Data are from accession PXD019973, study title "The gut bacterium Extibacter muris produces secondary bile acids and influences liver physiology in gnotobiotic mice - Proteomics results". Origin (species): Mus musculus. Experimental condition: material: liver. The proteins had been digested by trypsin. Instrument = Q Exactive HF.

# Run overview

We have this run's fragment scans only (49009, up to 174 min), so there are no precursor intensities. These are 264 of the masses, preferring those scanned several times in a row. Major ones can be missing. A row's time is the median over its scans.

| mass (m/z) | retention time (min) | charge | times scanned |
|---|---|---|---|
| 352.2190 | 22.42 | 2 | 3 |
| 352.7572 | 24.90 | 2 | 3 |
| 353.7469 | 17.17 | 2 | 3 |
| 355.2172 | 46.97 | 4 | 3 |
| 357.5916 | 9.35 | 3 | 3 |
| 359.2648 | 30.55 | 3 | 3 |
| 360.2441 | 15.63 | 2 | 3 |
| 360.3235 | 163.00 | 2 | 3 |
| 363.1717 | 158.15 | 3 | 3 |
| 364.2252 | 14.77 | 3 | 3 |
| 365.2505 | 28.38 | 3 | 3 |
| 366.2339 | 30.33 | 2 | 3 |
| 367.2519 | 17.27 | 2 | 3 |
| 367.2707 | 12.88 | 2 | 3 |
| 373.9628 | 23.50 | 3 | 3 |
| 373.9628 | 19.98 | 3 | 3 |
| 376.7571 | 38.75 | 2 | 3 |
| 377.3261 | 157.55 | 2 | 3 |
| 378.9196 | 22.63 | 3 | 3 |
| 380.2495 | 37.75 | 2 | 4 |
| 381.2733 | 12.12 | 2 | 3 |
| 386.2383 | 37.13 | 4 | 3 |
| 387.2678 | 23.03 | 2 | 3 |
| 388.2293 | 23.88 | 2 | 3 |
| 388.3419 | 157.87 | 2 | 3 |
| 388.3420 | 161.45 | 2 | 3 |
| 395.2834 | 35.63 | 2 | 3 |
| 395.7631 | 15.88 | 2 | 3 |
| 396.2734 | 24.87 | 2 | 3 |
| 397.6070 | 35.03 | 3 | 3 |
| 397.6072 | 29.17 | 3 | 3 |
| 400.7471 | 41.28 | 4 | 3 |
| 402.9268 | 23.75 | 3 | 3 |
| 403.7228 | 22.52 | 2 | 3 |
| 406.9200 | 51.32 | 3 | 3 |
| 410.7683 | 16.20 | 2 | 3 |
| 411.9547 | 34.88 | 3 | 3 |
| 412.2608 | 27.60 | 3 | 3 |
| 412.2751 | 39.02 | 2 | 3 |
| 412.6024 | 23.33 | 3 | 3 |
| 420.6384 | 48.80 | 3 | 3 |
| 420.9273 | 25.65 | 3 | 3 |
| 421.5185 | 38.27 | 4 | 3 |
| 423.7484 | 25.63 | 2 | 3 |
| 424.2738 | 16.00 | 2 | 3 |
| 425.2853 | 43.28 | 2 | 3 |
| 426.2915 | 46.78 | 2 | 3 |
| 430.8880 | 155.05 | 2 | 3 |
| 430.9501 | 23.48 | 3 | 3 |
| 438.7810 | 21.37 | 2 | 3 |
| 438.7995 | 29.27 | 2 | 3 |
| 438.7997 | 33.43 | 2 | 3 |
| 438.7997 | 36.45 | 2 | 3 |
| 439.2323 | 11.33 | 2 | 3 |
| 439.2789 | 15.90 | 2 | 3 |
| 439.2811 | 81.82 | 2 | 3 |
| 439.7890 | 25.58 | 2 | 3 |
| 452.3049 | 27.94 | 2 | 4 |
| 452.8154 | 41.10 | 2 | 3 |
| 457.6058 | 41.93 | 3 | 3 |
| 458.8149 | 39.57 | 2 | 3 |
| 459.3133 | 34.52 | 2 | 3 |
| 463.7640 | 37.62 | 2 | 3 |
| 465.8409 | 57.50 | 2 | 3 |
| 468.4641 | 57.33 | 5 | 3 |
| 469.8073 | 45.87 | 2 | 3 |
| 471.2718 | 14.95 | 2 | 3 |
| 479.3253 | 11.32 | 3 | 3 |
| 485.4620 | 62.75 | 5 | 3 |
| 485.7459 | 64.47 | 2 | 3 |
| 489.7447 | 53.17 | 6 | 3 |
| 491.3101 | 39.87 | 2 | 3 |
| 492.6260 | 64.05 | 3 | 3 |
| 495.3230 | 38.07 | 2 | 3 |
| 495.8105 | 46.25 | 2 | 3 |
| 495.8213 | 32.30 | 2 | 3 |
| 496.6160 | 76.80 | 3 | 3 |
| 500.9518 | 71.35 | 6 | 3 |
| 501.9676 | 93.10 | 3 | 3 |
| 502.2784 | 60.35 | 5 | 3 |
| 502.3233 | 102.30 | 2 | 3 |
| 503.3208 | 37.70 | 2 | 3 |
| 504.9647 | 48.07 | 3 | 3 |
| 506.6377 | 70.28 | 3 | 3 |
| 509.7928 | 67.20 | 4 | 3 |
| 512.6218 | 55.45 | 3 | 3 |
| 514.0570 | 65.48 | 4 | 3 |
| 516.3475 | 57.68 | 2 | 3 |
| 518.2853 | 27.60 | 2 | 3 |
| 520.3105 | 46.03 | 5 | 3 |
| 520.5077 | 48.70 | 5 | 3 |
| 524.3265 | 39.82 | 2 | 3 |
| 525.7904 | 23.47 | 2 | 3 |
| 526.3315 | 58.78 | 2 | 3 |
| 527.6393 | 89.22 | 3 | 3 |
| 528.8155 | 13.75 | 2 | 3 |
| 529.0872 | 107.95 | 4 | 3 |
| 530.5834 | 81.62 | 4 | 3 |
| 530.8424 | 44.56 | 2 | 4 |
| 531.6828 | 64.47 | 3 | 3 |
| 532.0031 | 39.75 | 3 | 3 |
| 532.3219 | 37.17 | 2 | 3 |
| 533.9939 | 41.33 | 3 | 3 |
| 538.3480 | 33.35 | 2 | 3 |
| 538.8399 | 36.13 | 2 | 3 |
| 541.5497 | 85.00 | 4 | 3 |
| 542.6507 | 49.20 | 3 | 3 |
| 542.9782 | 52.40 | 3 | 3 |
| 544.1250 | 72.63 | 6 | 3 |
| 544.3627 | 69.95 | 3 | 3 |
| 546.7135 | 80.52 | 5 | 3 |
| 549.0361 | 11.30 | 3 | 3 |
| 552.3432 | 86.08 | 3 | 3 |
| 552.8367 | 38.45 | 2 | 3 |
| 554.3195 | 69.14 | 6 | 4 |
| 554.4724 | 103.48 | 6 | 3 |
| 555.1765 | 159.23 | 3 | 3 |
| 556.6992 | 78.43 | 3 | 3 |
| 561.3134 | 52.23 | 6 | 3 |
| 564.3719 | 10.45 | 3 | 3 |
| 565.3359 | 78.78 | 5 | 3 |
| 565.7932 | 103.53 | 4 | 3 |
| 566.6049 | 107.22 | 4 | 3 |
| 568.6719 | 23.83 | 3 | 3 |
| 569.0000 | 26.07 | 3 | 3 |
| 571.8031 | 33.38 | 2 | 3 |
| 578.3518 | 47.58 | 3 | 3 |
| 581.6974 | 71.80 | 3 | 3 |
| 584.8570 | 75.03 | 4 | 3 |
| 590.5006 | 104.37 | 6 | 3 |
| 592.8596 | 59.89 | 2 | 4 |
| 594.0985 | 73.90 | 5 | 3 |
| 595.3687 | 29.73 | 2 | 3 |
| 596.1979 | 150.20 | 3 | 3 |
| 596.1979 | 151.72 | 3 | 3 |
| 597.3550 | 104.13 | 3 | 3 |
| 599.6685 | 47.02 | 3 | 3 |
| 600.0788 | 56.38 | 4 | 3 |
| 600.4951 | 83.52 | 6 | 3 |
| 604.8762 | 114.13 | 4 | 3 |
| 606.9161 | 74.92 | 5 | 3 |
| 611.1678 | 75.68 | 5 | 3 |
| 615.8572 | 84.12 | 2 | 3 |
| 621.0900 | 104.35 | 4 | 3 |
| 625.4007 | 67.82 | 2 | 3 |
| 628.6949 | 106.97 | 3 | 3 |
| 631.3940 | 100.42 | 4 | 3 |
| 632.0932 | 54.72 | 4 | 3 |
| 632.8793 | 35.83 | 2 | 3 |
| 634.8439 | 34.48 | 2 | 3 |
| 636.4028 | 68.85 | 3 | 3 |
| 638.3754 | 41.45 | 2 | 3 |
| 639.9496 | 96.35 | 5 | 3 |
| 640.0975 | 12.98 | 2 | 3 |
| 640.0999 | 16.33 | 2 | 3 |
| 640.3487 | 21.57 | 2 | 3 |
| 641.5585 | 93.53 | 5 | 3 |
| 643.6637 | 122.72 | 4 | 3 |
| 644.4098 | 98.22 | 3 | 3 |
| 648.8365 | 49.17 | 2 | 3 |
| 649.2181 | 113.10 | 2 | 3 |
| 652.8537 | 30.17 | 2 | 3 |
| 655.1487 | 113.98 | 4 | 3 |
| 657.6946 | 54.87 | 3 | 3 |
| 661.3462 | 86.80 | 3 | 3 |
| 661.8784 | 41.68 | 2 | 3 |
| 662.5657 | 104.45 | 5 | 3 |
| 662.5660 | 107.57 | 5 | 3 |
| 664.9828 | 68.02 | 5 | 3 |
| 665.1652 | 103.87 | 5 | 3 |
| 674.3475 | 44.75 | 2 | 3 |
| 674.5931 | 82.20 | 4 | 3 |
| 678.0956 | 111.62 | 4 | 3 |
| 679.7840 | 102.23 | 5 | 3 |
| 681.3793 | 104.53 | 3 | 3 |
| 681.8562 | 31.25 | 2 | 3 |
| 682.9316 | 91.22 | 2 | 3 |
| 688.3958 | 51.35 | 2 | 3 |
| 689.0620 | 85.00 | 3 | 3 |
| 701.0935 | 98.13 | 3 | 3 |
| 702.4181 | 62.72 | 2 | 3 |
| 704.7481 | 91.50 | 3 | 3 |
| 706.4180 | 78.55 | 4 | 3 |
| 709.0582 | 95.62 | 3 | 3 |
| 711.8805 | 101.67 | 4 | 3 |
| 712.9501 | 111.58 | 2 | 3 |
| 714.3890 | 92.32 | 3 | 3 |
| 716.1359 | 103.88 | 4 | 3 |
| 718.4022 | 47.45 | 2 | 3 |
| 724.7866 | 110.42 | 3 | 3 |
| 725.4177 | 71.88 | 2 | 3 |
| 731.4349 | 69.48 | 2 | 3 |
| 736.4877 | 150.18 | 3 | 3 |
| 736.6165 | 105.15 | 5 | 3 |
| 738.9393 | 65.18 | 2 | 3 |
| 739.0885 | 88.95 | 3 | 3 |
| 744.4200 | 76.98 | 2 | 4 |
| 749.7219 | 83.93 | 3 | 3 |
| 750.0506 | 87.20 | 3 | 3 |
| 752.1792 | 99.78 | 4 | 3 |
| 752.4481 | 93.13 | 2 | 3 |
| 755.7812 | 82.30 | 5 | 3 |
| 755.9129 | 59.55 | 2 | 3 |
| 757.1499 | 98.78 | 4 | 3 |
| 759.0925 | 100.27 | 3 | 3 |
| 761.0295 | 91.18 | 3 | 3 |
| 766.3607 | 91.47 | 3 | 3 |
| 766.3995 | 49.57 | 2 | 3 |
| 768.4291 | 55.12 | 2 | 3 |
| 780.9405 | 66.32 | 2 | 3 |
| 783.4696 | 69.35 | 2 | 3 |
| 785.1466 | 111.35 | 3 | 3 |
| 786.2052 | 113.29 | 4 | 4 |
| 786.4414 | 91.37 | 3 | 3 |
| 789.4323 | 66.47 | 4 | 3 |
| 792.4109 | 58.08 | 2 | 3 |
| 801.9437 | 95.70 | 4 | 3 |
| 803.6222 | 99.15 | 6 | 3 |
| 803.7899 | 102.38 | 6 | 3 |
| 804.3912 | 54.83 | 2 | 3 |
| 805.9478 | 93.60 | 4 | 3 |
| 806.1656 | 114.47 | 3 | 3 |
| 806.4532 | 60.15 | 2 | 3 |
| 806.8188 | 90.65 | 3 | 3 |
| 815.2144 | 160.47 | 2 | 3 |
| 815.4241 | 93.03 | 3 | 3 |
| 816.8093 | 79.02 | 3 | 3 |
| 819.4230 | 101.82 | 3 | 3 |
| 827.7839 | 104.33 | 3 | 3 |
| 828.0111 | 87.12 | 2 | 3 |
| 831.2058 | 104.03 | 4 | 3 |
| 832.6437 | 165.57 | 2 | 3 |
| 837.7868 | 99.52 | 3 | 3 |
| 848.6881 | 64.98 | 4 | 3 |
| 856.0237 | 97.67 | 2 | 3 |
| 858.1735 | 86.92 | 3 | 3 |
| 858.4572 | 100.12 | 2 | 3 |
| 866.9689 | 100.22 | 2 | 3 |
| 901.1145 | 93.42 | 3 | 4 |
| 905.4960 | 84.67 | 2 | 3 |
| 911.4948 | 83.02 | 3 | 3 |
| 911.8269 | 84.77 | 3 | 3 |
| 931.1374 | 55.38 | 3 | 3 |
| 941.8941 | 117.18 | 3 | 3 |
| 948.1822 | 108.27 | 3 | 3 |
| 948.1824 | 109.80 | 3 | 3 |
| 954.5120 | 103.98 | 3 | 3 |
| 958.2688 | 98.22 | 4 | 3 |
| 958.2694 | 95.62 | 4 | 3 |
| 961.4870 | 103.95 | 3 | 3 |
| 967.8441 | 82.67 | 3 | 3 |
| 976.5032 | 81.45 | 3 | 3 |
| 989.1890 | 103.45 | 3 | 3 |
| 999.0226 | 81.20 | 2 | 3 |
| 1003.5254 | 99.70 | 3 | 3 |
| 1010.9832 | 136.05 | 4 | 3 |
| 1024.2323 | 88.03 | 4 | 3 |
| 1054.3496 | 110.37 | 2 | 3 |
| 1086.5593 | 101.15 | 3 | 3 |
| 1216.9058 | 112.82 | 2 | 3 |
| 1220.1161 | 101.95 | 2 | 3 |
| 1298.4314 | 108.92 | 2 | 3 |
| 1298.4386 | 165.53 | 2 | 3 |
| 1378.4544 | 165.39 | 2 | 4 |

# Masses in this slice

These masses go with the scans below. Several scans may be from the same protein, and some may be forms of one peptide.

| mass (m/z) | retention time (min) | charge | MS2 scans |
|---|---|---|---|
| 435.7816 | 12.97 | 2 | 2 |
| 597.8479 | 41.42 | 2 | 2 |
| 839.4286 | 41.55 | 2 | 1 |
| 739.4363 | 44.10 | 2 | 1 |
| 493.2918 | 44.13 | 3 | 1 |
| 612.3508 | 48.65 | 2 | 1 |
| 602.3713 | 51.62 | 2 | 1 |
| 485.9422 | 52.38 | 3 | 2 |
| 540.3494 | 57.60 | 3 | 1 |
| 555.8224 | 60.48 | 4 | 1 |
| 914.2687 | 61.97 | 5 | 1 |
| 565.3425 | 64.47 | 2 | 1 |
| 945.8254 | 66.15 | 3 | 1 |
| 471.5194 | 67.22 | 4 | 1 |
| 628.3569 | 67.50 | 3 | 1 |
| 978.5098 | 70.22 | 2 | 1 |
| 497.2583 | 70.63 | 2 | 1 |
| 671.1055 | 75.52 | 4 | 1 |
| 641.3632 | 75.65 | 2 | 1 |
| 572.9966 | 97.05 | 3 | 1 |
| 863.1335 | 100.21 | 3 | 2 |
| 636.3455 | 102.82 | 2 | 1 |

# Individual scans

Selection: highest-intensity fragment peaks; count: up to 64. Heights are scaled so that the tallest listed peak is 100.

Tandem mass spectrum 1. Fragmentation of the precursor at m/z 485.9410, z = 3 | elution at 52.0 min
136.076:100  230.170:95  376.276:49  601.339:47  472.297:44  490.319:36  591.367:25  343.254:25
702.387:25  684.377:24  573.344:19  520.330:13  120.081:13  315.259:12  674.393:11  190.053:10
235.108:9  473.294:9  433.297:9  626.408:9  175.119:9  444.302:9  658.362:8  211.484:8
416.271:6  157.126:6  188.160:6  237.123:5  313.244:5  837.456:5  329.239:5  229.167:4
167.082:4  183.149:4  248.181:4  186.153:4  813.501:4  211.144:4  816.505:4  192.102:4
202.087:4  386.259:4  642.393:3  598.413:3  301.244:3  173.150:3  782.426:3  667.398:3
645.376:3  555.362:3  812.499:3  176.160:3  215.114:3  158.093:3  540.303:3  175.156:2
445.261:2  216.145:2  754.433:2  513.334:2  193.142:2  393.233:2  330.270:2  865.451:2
Ion assignments: imm(Y) at 136.076, intact tag at 230.170, a1 at 315.259, b1 at 343.254, y1 at 376.276, a2 at 444.302, b2 at 472.297, y2-NH3 at 473.294, y2 at 490.319, a3 at 573.344, y3 at 591.367, b3 at 601.339, a4 at 674.393, b4-H2O at 684.377, b4 at 702.387, y4 at 754.433, a5 at 837.456, b5 at 865.451
Sequences that fit:
1. [TMT6plex]-LEETYTNK[TMT6plex] 99%
From: Hydroxymethylglutaryl-CoA synthase, mitochondrial (Hmgcs2, P54869)

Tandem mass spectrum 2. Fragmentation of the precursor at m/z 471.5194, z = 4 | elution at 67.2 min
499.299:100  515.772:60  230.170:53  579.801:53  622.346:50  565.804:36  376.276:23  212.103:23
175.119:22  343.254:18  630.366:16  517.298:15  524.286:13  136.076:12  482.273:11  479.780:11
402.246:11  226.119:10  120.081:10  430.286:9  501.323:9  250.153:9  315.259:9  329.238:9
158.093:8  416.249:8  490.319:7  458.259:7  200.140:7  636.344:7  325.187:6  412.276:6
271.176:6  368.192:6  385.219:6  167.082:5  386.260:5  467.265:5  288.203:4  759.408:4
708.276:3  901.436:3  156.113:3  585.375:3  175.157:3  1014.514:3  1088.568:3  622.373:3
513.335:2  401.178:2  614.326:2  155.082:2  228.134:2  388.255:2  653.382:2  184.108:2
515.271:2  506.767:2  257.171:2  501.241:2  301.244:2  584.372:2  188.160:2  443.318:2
Ion assignments: y1-NH3 at 158.093, y1 at 175.119, int. PN-CO at 184.108, int. NL-CO at 200.140, int. PN at 212.103, int. NL at 228.134, intact tag at 230.170, y4 2+ at 250.153, y2-NH3 at 271.176, y2 at 288.203, a1 at 315.259, int. LPN at 325.187, b1 at 343.254, y3-NH3 at 385.219, int. ERD at 401.178, y3 at 402.246, b2-H2O at 412.276, b2 at 430.286, b6 2+ at 458.259, p-NH3 4+ at 467.265, y4-NH3 at 482.273, y4 at 499.299, b3 at 501.323, b7-H2O 2+ at 506.767, b7 2+ at 515.772, b8 2+ at 579.801, b4 at 630.366, b9 2+ at 636.344, b5 at 759.408
Sequences that fit:
1. [TMT6plex]-LSAEERDQLLPNLR 99%
From: Pterin-4-alpha-carbinolamine dehydratase (Pcbd1, P61458)

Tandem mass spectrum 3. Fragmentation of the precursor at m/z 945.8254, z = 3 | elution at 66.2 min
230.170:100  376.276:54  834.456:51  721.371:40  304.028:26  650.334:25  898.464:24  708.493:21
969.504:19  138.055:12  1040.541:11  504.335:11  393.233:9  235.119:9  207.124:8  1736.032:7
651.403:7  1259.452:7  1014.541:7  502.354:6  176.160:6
Ion assignments: int. PH-CO at 207.124, intact tag at 230.170, int. PH at 235.119, y1 at 376.276, b1 at 393.233, y3 at 504.335, b3 at 650.334, y4 at 651.403, b4 at 721.371, b5 at 834.456, y6 at 898.464, y7 at 969.504, b7-H2O at 1014.541, y8 at 1040.541
Sequences that fit:
1. [TMT6plex]-YQEALPTVANSTGPHAASC[Carbamidomethyl]FGAK[TMT6plex] 90%
From: Catenin delta-1 (Ctnnd1, P30999)

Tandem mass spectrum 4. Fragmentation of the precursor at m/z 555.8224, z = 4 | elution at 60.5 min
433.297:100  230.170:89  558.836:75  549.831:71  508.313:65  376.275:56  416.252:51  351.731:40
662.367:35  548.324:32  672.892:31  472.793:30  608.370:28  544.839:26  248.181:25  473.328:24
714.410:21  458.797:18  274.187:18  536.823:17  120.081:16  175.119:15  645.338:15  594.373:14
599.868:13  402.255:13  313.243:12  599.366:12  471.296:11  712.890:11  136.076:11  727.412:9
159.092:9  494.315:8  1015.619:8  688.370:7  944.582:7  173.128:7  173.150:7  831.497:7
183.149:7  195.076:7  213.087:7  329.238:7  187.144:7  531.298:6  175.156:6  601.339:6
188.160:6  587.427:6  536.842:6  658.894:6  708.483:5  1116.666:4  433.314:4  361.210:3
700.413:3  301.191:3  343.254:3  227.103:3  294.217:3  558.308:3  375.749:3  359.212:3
Ion assignments: intact tag at 230.170, b1 2+ at 294.217, b2 2+ at 351.731, y1 at 376.275, b3 2+ at 416.252, y2 at 433.297, b4 2+ at 472.793, b5 2+ at 508.313, y3-NH3 at 531.298, y3 at 548.324, b6-H2O 2+ at 549.831, b6 2+ at 558.836, b1 at 587.427, b7-H2O 2+ at 599.366, b7-H2O 2+ iso1 at 599.868, b7 2+ at 608.370, y4-NH3 at 645.338, y4 at 662.367, b8 2+ at 672.892, b9-H2O 2+ at 714.410, b3 at 831.497, b4 at 944.582, b5 at 1015.619, b6 at 1116.666
Sequences that fit:
1. [TMT6plex]-K[TMT6plex]DEIATVETINN[Deamidated]GK[TMT6plex] 90%
From: 4-trimethylaminobutyraldehyde dehydrogenase (Aldh9a1, Q9JLJ2)

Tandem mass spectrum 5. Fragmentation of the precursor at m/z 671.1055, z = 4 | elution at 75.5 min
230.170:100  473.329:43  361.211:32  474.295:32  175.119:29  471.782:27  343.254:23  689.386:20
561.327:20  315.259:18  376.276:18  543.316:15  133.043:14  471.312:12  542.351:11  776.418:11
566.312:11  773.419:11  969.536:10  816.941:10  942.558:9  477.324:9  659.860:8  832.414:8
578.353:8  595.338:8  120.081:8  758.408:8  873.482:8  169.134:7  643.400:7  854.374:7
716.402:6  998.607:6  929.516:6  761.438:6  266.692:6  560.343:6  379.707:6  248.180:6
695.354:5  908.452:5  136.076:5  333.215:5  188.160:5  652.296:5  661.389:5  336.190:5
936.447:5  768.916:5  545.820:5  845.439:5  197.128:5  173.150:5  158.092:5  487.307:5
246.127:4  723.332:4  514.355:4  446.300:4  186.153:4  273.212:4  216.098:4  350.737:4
Ion assignments: imm(F) at 120.081, imm(C(cam)) at 133.043, y1-NH3 at 158.092, y1 at 175.119, intact tag at 230.170, a1 at 333.215, b1 at 361.211, a2 at 446.300, b2 at 474.295, b3-H2O at 543.316, b3 at 561.327, y4 at 566.312, y7 2+ at 595.338, y8 2+ at 659.860, a4 at 661.389, b4 at 689.386, y5 at 695.354, y9 2+ at 716.402, b5-H2O at 758.408, y10 2+ at 773.419, b5 at 776.418, y11 2+ at 816.941, y6 at 832.414, y12 2+ at 873.482, a6 at 908.452, b6 at 936.447
Sequences that fit:
1. [TMT6plex]-MISQSC[Carbamidomethyl]LSNIEK[TMT6plex]HEFIMR 99%
From: Sulfotransferase 2A8 (Sult2a8, Q8BGL3)

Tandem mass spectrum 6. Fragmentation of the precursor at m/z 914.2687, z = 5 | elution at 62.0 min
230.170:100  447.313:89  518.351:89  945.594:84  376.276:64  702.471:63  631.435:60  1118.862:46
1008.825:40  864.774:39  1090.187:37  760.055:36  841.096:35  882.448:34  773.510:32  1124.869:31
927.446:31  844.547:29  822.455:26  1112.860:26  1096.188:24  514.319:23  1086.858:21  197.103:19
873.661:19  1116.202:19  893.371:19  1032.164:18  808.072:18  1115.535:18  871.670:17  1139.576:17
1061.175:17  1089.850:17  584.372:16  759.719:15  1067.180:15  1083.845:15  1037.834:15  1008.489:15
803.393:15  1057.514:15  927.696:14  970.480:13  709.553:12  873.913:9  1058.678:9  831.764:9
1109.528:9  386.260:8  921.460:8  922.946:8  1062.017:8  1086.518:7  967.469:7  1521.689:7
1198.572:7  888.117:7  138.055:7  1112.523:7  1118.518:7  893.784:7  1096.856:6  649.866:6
Ion assignments: intact tag at 230.170, y1 at 376.276, b2 at 386.260, y2 at 447.313, b3 at 514.319, y3 at 518.351, y4 at 631.435, y5 at 702.471, b13 3+ at 760.055, y6 at 773.510, b5 at 803.393, b15 3+ at 808.072, b16 3+ at 841.096, y7 at 844.547, b17 3+ at 864.774, b18 3+ at 893.784, y8 at 945.594, b20 3+ at 970.480, b21 3+ at 1008.825, b22 3+ at 1037.834, y9 at 1058.678, b25 3+ at 1124.869, b13 2+ at 1139.576
Sequences that fit:
1. [TMT6plex]-GVQC[Carbamidomethyl]EEEEEEK[TMT6plex]K[TMT6plex]DSGVASTEDSSSSHITAAALAAK[TMT6plex] 99%
From: Gephyrin (Gphn, Q8BUV3)

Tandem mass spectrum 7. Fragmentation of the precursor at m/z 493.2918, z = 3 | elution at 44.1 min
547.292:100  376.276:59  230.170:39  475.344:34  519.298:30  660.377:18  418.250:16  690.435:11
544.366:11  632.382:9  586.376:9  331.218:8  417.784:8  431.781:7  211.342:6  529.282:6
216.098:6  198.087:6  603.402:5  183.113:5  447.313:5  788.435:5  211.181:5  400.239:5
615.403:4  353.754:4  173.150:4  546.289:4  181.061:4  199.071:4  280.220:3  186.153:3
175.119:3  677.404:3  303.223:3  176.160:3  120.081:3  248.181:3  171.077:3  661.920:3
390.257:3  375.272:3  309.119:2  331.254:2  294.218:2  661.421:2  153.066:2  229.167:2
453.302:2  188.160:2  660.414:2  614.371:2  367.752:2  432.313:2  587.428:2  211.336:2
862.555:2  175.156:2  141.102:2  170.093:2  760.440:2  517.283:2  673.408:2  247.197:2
Ion assignments: int. QS-H2O at 198.087, int. QS at 216.098, intact tag at 230.170, a1 at 303.223, b1 at 331.218, y1 at 376.276, a2 at 390.257, b2-H2O at 400.239, b2 at 418.250, y2 at 475.344, a3 at 519.298, b3-H2O at 529.282, b3 at 547.292, y3-NH3 at 586.376, y3 at 603.402, a4 at 632.382, b4 at 660.377, y4-NH3 at 673.408, y4 at 690.435, a5 at 760.440, b5 at 788.435
Sequences that fit:
1. [TMT6plex]-TSEIQSQVK[TMT6plex] 99%
From: Apolipoprotein A-II (Apoa2, Q6LD55)

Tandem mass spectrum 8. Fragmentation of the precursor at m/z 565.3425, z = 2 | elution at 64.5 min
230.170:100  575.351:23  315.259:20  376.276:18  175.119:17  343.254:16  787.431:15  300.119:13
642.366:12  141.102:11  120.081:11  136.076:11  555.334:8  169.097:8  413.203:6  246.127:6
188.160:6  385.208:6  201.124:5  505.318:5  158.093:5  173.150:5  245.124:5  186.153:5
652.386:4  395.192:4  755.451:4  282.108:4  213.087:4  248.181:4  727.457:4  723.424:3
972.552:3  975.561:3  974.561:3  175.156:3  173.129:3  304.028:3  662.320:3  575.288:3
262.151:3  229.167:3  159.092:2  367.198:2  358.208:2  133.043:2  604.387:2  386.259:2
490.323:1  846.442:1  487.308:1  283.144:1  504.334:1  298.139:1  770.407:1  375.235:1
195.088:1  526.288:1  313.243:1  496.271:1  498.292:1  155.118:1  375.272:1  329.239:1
Ion assignments: y1-NH3 at 158.093, y1 at 175.119, intact tag at 230.170, y2-NH3 at 245.124, y2 at 262.151, int. PDS-H2O at 282.108, int. PDS at 300.119, a1 at 315.259, b1 at 343.254, y3-NH3 at 358.208, y3 at 375.235, int. PDSI at 413.203, int. PDSII at 526.288, b3 at 555.334, y5 at 575.351, b4 at 642.366, a5 at 727.457, b5 at 755.451, y7-NH3 at 770.407, y7 at 787.431
Sequences that fit:
1. [TMT6plex]-IPDSIISR 99%
From: Gephyrin (Gphn, Q8BUV3)

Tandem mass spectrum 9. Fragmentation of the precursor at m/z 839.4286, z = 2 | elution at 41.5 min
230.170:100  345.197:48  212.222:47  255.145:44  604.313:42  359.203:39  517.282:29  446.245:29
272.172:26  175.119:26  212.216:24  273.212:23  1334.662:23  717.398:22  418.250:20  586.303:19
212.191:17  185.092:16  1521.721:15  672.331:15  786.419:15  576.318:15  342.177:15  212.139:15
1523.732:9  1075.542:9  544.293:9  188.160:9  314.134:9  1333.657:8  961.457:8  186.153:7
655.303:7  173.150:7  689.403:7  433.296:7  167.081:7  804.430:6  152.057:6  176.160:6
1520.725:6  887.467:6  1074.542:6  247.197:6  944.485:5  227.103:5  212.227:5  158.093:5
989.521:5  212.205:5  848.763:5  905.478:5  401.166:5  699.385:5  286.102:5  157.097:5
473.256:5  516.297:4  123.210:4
Ion assignments: int. PS-CO at 157.097, y1-NH3 at 158.093, int. PS-H2O at 167.081, y1 at 175.119, int. PS at 185.092, intact tag at 230.170, y2-NH3 at 255.145, y2 at 272.172, int. PSE at 314.134, y3-NH3 at 342.177, b1 at 345.197, y3 at 359.203, int. PSES at 401.166, a2 at 418.250, b2 at 446.245, b3 at 517.282, a4 at 576.318, b4-H2O at 586.303, b4 at 604.313, y6-NH3 at 655.303, y6 at 672.331, a5 at 689.403, b5-H2O at 699.385, b5 at 717.398, b6-H2O at 786.419, b6 at 804.430, b7-H2O at 887.467, b7 at 905.478, y9 at 961.457, y10 at 1074.542, y13 at 1333.657
Sequences that fit:
1. [TMT6plex]-DTASLSTTPSESPR 99%
From: Gephyrin (Gphn, Q8BUV3)

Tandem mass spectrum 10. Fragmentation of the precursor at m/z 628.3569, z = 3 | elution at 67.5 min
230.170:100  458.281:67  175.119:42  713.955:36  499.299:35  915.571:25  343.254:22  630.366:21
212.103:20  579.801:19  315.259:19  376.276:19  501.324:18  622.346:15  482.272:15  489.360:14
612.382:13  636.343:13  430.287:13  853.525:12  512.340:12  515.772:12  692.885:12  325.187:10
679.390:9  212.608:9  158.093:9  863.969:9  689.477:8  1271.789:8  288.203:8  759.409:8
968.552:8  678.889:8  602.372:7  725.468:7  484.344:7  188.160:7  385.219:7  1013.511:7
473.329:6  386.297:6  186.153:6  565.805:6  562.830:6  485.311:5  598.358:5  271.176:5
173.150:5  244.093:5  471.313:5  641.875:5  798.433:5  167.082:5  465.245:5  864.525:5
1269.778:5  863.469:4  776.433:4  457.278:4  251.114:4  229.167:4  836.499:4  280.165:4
The same neutral mass as scan 2, at another charge and at about the same time. Recurring here: that scan's b4, b5, b7 2+, b8 2+, b9 2+, y1, y2 and y4.
Ion assignments: y1-NH3 at 158.093, y1 at 175.119, int. PN at 212.103, intact tag at 230.170, int. DQ at 244.093, y2-NH3 at 271.176, y2 at 288.203, a1 at 315.259, int. LPN at 325.187, b1 at 343.254, y3-NH3 at 385.219, b2 at 430.287, a3 at 473.329, y4-NH3 at 482.272, y4 at 499.299, b3 at 501.324, b7 2+ at 515.772, y9 2+ at 562.830, b8 2+ at 579.801, a4 at 602.372, y5 at 612.382, b4 at 630.366, b9 2+ at 636.343, b10 2+ at 692.885, y6 at 725.468, b5 at 759.409, b12 2+ at 798.433, y7-NH3 at 836.499, y7 at 853.525, y8 at 968.552, b7-NH3 at 1013.511
Sequences that fit:
1. [TMT6plex]-LSAEERDQLLPNLR 99%
From: Pterin-4-alpha-carbinolamine dehydratase (Pcbd1, P61458)

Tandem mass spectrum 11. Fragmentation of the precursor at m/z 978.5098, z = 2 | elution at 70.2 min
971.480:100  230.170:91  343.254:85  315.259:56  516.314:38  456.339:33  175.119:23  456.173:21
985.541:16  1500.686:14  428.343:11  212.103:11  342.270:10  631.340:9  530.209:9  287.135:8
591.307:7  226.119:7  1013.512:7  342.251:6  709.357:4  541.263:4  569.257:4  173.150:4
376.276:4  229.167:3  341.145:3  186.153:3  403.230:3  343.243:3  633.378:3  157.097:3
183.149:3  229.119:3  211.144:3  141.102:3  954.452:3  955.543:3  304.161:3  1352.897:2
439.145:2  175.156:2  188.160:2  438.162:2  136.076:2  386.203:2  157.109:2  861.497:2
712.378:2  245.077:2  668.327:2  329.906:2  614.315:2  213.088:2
Ion assignments: y1-H2O at 157.109, y1 at 175.119, int. IP-CO at 183.149, int. IP at 211.144, int. PN at 212.103, int. DP at 213.088, int. DI at 229.119, intact tag at 230.170, int. ED at 245.077, y2-NH3 at 287.135, y2 at 304.161, a1 at 315.259, int. PNE at 341.145, b1 at 343.254, y3-NH3 at 386.203, y3 at 403.230, a2 at 428.343, int. EDPN at 456.173, b2 at 456.339, y4 at 516.314, int. PSTED at 530.209, int. PNEDI at 569.257, y5-NH3 at 614.315, y5 at 631.340, int. PNEDIV at 668.327, y8-NH3 at 954.452, y8 at 971.480, b7 at 985.541, y13 at 1500.686
Sequences that fit:
1. [TMT6plex]-IIPSTEDPNEDIVER 99%
From: Immunoglobulin J chain (Jchain, P01592)

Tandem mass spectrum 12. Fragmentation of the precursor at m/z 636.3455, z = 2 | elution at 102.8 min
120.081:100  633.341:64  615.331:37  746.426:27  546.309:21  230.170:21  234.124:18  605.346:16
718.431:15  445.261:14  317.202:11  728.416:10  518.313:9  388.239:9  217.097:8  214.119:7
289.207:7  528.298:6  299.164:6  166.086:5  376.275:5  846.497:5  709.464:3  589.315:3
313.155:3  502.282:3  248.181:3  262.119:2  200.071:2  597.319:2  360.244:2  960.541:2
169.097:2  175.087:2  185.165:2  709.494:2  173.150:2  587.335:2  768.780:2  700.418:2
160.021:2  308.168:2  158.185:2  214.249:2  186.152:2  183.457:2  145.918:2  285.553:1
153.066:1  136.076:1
Ion assignments: imm(F) at 120.081, y1 at 166.086, int. VN at 214.119, intact tag at 230.170, int. NF-CO at 234.124, int. NF at 262.119, a1 at 289.207, y2 at 313.155, b1 at 317.202, a2 at 360.244, b2 at 388.239, b3 at 445.261, a4 at 518.313, b4-H2O at 528.298, b4 at 546.309, a5 at 605.346, b5-H2O at 615.331, b5 at 633.341, a6 at 718.431, b6-H2O at 728.416, b6 at 746.426
Sequences that fit:
1. [TMT6plex]-SAGTSLVNFF 99%
From: Apolipoprotein A-II (Apoa2, Q6LD55)

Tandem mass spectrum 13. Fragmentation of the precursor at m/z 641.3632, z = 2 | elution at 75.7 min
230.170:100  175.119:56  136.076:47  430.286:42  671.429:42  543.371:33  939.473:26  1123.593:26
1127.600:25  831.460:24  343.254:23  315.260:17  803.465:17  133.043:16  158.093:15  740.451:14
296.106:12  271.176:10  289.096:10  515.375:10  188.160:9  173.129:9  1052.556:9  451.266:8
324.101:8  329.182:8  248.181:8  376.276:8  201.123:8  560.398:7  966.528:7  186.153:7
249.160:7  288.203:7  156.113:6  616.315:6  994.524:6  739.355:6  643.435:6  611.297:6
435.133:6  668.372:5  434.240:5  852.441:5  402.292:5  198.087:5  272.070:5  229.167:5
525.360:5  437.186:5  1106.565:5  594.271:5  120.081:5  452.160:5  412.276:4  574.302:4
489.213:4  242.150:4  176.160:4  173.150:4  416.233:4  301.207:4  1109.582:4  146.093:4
Ion assignments: imm(C(cam)) at 133.043, imm(Y) at 136.076, y1-NH3 at 158.093, int. SI-CO at 173.129, y1 at 175.119, int. SI at 201.123, intact tag at 230.170, int. IQ at 242.150, y2-NH3 at 271.176, y2 at 288.203, int. QC[Carbamidomethyl] at 289.096, int. C[Carbamidomethyl]Y-CO at 296.106, a1 at 315.260, int. C[Carbamidomethyl]Y at 324.101, int. SIQ at 329.182, b1 at 343.254, a2 at 402.292, b2-H2O at 412.276, b2 at 430.286, y3-NH3 at 434.240, int. C[Carbamidomethyl]YL at 437.186, y3 at 451.266, int. QC[Carbamidomethyl]Y at 452.160, int. SIQC[Carbamidomethyl] at 489.213, a3 at 515.375, b3-H2O at 525.360, b3 at 543.371, y4-NH3 at 594.271, y4 at 611.297, a4 at 643.435, b4 at 671.429, y5 at 739.355, a5 at 803.465, b5 at 831.460, y6 at 852.441, y7 at 939.473, a6 at 966.528, b6 at 994.524
Sequences that fit:
1. [TMT6plex]-LSIQC[Carbamidomethyl]YLR 99%
From: Hydroxymethylglutaryl-CoA synthase, mitochondrial (Hmgcs2, P54869)

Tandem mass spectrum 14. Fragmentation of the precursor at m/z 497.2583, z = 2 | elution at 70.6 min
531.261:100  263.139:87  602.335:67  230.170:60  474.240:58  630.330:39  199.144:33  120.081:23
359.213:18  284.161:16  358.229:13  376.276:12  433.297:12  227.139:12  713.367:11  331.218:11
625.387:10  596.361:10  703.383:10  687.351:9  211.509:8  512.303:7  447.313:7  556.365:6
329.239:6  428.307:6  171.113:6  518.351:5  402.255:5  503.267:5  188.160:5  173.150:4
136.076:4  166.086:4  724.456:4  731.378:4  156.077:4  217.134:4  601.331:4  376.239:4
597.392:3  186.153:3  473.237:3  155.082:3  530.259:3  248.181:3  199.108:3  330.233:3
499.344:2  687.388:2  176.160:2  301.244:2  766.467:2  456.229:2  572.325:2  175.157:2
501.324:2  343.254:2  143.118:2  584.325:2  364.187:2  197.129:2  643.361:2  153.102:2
Ion assignments: imm(F) at 120.081, y1 at 166.086, int. TP-CO at 171.113, int. TP at 199.108, intact tag at 230.170, y2 at 263.139, a1 at 331.218, b1 at 359.213, y3 at 364.187, b2-H2O at 456.229, b2 at 474.240, a3 at 503.267, b3 at 531.261, a4 at 602.335, b4 at 630.330, a5 at 703.383, b5-H2O at 713.367, b5 at 731.378
Sequences that fit:
1. [TMT6plex]-EDGVTPF 98%
From: Translationally-controlled tumor protein (Tpt1, P63028)

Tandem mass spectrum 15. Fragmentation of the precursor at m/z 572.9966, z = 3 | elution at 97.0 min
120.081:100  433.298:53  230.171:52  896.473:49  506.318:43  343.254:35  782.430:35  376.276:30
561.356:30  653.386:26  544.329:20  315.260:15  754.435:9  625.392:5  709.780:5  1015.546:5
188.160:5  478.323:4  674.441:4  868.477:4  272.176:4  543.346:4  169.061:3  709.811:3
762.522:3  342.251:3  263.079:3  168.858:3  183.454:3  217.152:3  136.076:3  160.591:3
Ion assignments: imm(F) at 120.081, imm(Y) at 136.076, y2 2+ at 217.152, intact tag at 230.171, a1 at 315.260, b1 at 343.254, y1 at 376.276, y2 at 433.298, a2 at 478.323, b2 at 506.318, y3-H2O at 543.346, y3-NH3 at 544.329, y3 at 561.356, a3 at 625.392, b3 at 653.386, y4 at 674.441, a4 at 754.435, b4 at 782.430, a5 at 868.477, b5 at 896.473
Sequences that fit:
1. [TMT6plex]-IYFENFLQGK[TMT6plex] 99%
From: Sulfotransferase 2A8 (Sult2a8, Q8BGL3)

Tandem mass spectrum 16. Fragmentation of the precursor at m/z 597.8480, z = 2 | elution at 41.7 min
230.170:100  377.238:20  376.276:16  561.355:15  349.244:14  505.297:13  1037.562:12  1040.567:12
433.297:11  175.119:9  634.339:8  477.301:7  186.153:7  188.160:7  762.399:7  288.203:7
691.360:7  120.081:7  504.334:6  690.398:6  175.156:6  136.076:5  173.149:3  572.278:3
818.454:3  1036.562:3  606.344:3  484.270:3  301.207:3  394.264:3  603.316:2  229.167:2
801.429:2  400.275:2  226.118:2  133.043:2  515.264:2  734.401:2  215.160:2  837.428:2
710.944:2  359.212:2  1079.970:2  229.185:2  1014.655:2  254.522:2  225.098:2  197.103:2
Ion assignments: imm(F) at 120.081, intact tag at 230.170, a1 at 349.244, y1 at 376.276, b1 at 377.238, y2 at 433.297, a2 at 477.301, y3 at 504.334, b2 at 505.297, y4 at 561.355, a3 at 606.344, b3 at 634.339, y5 at 690.398, b4 at 691.360, a5 at 734.401, b5 at 762.399, y6-NH3 at 801.429, y6 at 818.454
Sequences that fit:
1. [TMT6plex]-FQEGAGK[TMT6plex] 99%
From: Peroxisomal carnitine O-octanoyltransferase (Crot, Q9DC50)

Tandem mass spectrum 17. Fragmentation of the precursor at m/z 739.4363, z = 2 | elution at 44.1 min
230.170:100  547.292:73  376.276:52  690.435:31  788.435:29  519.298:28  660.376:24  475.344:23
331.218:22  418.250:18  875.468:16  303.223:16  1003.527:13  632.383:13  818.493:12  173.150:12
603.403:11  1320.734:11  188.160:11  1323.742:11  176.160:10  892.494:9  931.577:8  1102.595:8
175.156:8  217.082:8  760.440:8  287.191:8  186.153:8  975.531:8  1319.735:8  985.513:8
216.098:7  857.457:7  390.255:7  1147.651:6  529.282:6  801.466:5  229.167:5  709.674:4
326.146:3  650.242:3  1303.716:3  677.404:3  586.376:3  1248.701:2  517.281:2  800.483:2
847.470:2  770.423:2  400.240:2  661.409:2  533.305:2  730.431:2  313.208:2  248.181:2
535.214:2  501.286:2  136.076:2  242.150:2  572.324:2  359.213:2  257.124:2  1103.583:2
Same neutral mass as scan 7, at another charge and at about the same time. Recurring here: scan 7's b2, b3, b4, b5, y1, y2, y3 and y4.
Ion assignments: int. QS at 216.098, int. SE at 217.082, intact tag at 230.170, int. IQ at 242.150, a1 at 303.223, b1 at 331.218, y1 at 376.276, a2 at 390.255, b2-H2O at 400.240, b2 at 418.250, y2 at 475.344, a3 at 519.298, b3-H2O at 529.282, b3 at 547.292, y3-NH3 at 586.376, y3 at 603.403, a4 at 632.383, b4 at 660.376, y4 at 690.435, p-H2O 2+ at 730.431, a5 at 760.440, b5-H2O at 770.423, b5 at 788.435, y5-H2O at 800.483, y5-NH3 at 801.466, y5 at 818.493, a6 at 847.470, b6-H2O at 857.457, b6 at 875.468, y6 at 931.577, a7 at 975.531, b7-H2O at 985.513, b7 at 1003.527, b8 at 1102.595, y8 at 1147.651
Sequences that fit:
1. [TMT6plex]-TSEIQSQVK[TMT6plex] 99%
From: Apolipoprotein A-II (Apoa2, Q6LD55)

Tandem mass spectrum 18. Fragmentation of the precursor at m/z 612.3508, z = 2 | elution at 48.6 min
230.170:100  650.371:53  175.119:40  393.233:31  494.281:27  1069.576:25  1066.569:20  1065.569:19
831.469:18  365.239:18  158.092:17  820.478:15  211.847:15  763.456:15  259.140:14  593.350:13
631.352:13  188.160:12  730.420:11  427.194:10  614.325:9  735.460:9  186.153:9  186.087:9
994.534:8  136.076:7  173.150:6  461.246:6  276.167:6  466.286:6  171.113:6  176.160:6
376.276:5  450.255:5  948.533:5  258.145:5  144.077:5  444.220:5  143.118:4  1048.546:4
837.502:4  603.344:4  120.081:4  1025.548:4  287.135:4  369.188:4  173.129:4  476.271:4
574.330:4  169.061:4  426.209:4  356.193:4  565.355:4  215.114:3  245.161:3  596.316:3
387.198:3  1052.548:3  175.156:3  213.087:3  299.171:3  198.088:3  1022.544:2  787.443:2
Ion assignments: imm(Y) at 136.076, int. GL-CO at 143.118, y1-NH3 at 158.092, int. GL at 171.113, y1 at 175.119, int. GQ at 186.087, intact tag at 230.170, int. TVG at 258.145, y2-NH3 at 259.140, y2 at 276.167, int. GQT at 287.135, int. LGQ at 299.171, int. GLGQ at 356.193, a1 at 365.239, y3-NH3 at 387.198, b1 at 393.233, y4-NH3 at 444.220, y4 at 461.246, a2 at 466.286, b2-H2O at 476.271, b2 at 494.281, a3 at 565.355, y5 at 574.330, b3 at 593.350, p-H2O 2+ at 603.344, y6-NH3 at 614.325, y6 at 631.352, b4 at 650.371, y7 at 730.420, a5 at 735.460, b5 at 763.456, b6 at 820.478, y8 at 831.469, b7 at 948.533
Sequences that fit:
1. [TMT6plex]-YTVGLGQTR 99%
From: Hydroxymethylglutaryl-CoA synthase, mitochondrial (Hmgcs2, P54869)

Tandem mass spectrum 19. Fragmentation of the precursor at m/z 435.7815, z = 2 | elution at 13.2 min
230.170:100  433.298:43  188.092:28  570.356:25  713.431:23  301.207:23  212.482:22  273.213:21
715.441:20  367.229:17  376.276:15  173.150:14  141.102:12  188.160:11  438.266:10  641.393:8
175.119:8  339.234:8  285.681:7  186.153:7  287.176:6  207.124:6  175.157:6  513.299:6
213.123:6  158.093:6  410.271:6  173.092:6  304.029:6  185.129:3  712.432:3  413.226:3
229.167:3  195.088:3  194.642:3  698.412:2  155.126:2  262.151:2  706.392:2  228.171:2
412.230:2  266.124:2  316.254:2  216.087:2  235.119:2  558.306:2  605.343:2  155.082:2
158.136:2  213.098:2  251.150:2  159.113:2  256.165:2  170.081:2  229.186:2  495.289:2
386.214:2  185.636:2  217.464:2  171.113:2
Ion assignments: none made
Sequences that fit: unknown

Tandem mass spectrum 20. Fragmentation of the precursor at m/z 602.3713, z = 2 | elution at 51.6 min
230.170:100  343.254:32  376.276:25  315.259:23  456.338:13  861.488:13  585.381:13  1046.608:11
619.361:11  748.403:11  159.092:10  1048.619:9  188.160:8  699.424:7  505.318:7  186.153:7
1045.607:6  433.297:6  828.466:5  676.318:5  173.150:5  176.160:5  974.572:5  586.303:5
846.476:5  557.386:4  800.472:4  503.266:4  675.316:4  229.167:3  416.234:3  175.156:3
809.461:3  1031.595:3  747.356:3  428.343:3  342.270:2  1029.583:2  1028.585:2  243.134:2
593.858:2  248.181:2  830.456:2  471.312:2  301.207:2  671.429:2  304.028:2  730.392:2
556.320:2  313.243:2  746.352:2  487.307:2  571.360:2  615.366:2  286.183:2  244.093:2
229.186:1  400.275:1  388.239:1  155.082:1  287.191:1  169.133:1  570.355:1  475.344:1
Ion assignments: intact tag at 230.170, int. AGD at 244.093, a1 at 315.259, b1 at 343.254, y1 at 376.276, a2 at 428.343, b2 at 456.338, a3 at 557.386, b3 at 585.381, p-NH3 2+ at 593.858, y4 at 619.361, y5-H2O at 730.392, y5 at 748.403, a6 at 800.472, b6 at 828.466, y6 at 861.488
Sequences that fit:
1. [TMT6plex]-LIEAGDK[TMT6plex] 70%
2. other 30%
From: Ligand dependent nuclear receptor corepressor-like (Lcorl, A0A571BEC4), if the peptide is right

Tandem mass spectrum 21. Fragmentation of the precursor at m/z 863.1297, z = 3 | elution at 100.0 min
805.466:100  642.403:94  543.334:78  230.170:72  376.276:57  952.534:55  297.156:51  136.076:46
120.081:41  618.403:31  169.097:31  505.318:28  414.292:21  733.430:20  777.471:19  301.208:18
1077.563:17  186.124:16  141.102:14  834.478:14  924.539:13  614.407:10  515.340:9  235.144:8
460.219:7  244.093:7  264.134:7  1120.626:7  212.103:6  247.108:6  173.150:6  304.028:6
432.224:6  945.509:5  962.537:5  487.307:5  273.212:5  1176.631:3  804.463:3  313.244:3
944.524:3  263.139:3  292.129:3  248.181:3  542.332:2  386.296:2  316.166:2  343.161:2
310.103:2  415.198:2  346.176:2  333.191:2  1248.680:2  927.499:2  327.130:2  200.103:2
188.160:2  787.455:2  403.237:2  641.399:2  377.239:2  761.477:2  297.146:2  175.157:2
Ion assignments: imm(F) at 120.081, imm(Y) at 136.076, int. PA-CO at 141.102, int. PA at 169.097, int. AQ at 200.103, intact tag at 230.170, int. VY-CO at 235.144, int. DQ at 244.093, int. VY at 263.139, int. QY-CO at 264.134, a1 at 273.212, int. QY at 292.129, int. PAQ at 297.156, b1 at 301.208, int. FPA at 316.166, int. VDQ at 343.161, y1 at 376.276, a2 at 386.296, b2 at 414.292, int. PAQY at 460.219, y2-H2O at 487.307, y2 at 505.318, a3 at 515.340, b3 at 543.334, a4 at 614.407, y3 at 618.403, b4 at 642.403, y4 at 733.430, a5 at 777.471, b5-H2O at 787.455, b5 at 805.466, y5 at 834.478, a6 at 924.539, y6-H2O at 944.524, y6-NH3 at 945.509, b6 at 952.534, y6 at 962.537, y7 at 1077.563, b8 at 1120.626, y8 at 1176.631, b9 at 1248.680
Sequences that fit:
1. [TMT6plex]-ALEVYFPAQYVDQTDLEK[TMT6plex] 99%
From: Hydroxymethylglutaryl-CoA synthase, mitochondrial (Hmgcs2, P54869)

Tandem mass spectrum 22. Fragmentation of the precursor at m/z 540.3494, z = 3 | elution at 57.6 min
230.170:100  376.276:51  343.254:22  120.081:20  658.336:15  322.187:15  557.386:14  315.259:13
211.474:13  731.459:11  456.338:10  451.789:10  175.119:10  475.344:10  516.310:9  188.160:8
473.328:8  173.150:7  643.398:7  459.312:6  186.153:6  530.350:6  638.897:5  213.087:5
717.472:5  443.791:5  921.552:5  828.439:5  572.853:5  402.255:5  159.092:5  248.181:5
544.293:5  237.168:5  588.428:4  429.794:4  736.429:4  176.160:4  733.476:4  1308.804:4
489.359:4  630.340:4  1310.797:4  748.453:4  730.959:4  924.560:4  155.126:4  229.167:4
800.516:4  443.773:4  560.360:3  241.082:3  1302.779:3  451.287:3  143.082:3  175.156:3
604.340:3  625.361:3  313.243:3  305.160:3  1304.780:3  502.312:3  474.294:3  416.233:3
Ion assignments: intact tag at 230.170, a1 at 315.259, b1 at 343.254, y1 at 376.276, b4 2+ at 451.789, y2 at 475.344, b5 2+ at 516.310, b6 2+ at 572.853, y3 at 588.428, y7 2+ at 638.897, y4 at 717.472
Sequences that fit:
1. [TMT6plex]-LSK[TMT6plex]DELVK[TMT6plex] 99%
From: Collagen alpha-1(VI) chain (Col6a1, Q04857)

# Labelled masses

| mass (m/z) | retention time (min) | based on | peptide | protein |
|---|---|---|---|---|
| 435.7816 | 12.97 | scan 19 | unassigned | - |
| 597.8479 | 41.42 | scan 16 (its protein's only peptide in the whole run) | [TMT6plex]-FQEGAGK[TMT6plex] | Crot (rests on one peptide) |
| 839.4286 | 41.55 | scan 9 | [TMT6plex]-DTASLSTTPSESPR | Gphn |
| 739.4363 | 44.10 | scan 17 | [TMT6plex]-TSEIQSQVK[TMT6plex] | Apoa2 |
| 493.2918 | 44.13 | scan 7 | [TMT6plex]-TSEIQSQVK[TMT6plex] | Apoa2 |
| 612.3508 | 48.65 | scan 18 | [TMT6plex]-YTVGLGQTR | Hmgcs2 |
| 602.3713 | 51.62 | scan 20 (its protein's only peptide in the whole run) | [TMT6plex]-LIEAGDK[TMT6plex] (uncertain) | Lcorl, if the peptide is right (rests on one peptide) |
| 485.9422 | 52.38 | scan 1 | [TMT6plex]-LEETYTNK[TMT6plex] | Hmgcs2 |
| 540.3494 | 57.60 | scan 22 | [TMT6plex]-LSK[TMT6plex]DELVK[TMT6plex] | Col6a1 |
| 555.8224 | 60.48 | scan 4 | [TMT6plex]-K[TMT6plex]DEIATVETINN[Deamidated]GK[TMT6plex] | Aldh9a1 |
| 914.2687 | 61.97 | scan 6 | [TMT6plex]-GVQC[Carbamidomethyl]EEEEEEK[TMT6plex]K[TMT6plex]DSGVASTEDSSSSHITAAALAAK[TMT6plex] | Gphn |
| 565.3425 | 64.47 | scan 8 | [TMT6plex]-IPDSIISR | Gphn |
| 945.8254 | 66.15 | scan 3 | [TMT6plex]-YQEALPTVANSTGPHAASC[Carbamidomethyl]FGAK[TMT6plex] | Ctnnd1 |
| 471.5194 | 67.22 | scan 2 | [TMT6plex]-LSAEERDQLLPNLR | Pcbd1 |
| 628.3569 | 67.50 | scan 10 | [TMT6plex]-LSAEERDQLLPNLR | Pcbd1 |
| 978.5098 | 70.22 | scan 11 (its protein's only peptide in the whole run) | [TMT6plex]-IIPSTEDPNEDIVER | Jchain (rests on one peptide) |
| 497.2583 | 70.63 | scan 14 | [TMT6plex]-EDGVTPF | Tpt1 |
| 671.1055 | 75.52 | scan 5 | [TMT6plex]-MISQSC[Carbamidomethyl]LSNIEK[TMT6plex]HEFIMR | Sult2a8 |
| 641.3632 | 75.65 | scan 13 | [TMT6plex]-LSIQC[Carbamidomethyl]YLR | Hmgcs2 |
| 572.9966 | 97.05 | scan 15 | [TMT6plex]-IYFENFLQGK[TMT6plex] | Sult2a8 |
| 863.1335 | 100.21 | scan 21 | [TMT6plex]-ALEVYFPAQYVDQTDLEK[TMT6plex] | Hmgcs2 |
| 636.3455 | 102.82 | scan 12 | [TMT6plex]-SAGTSLVNFF | Apoa2 |

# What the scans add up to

- Scans 1, 13, 18 and 21: 4 peptides of Hydroxymethylglutaryl-CoA synthase, mitochondrial (Hmgcs2, P54869). These scans cover residues 58-75, 84-92, 257-264 and 343-350 of its 508 residues.
- Scans 5 and 15: 2 peptides of Sulfotransferase 2A8 (Sult2a8, Q8BGL3). These scans cover residues 148-157 and 227-244 of its 282 residues.
- Scans 6, 8 and 9: 3 peptides of Gephyrin (Gphn, Q8BUV3). These scans cover residues 209-251 and 259-272 of its 769 residues.
- Scans 7, 12 and 17: 2 peptides of Apolipoprotein A-II (Apoa2, Q6LD55). These scans cover residues 54-62 and 78-87 of its 102 residues.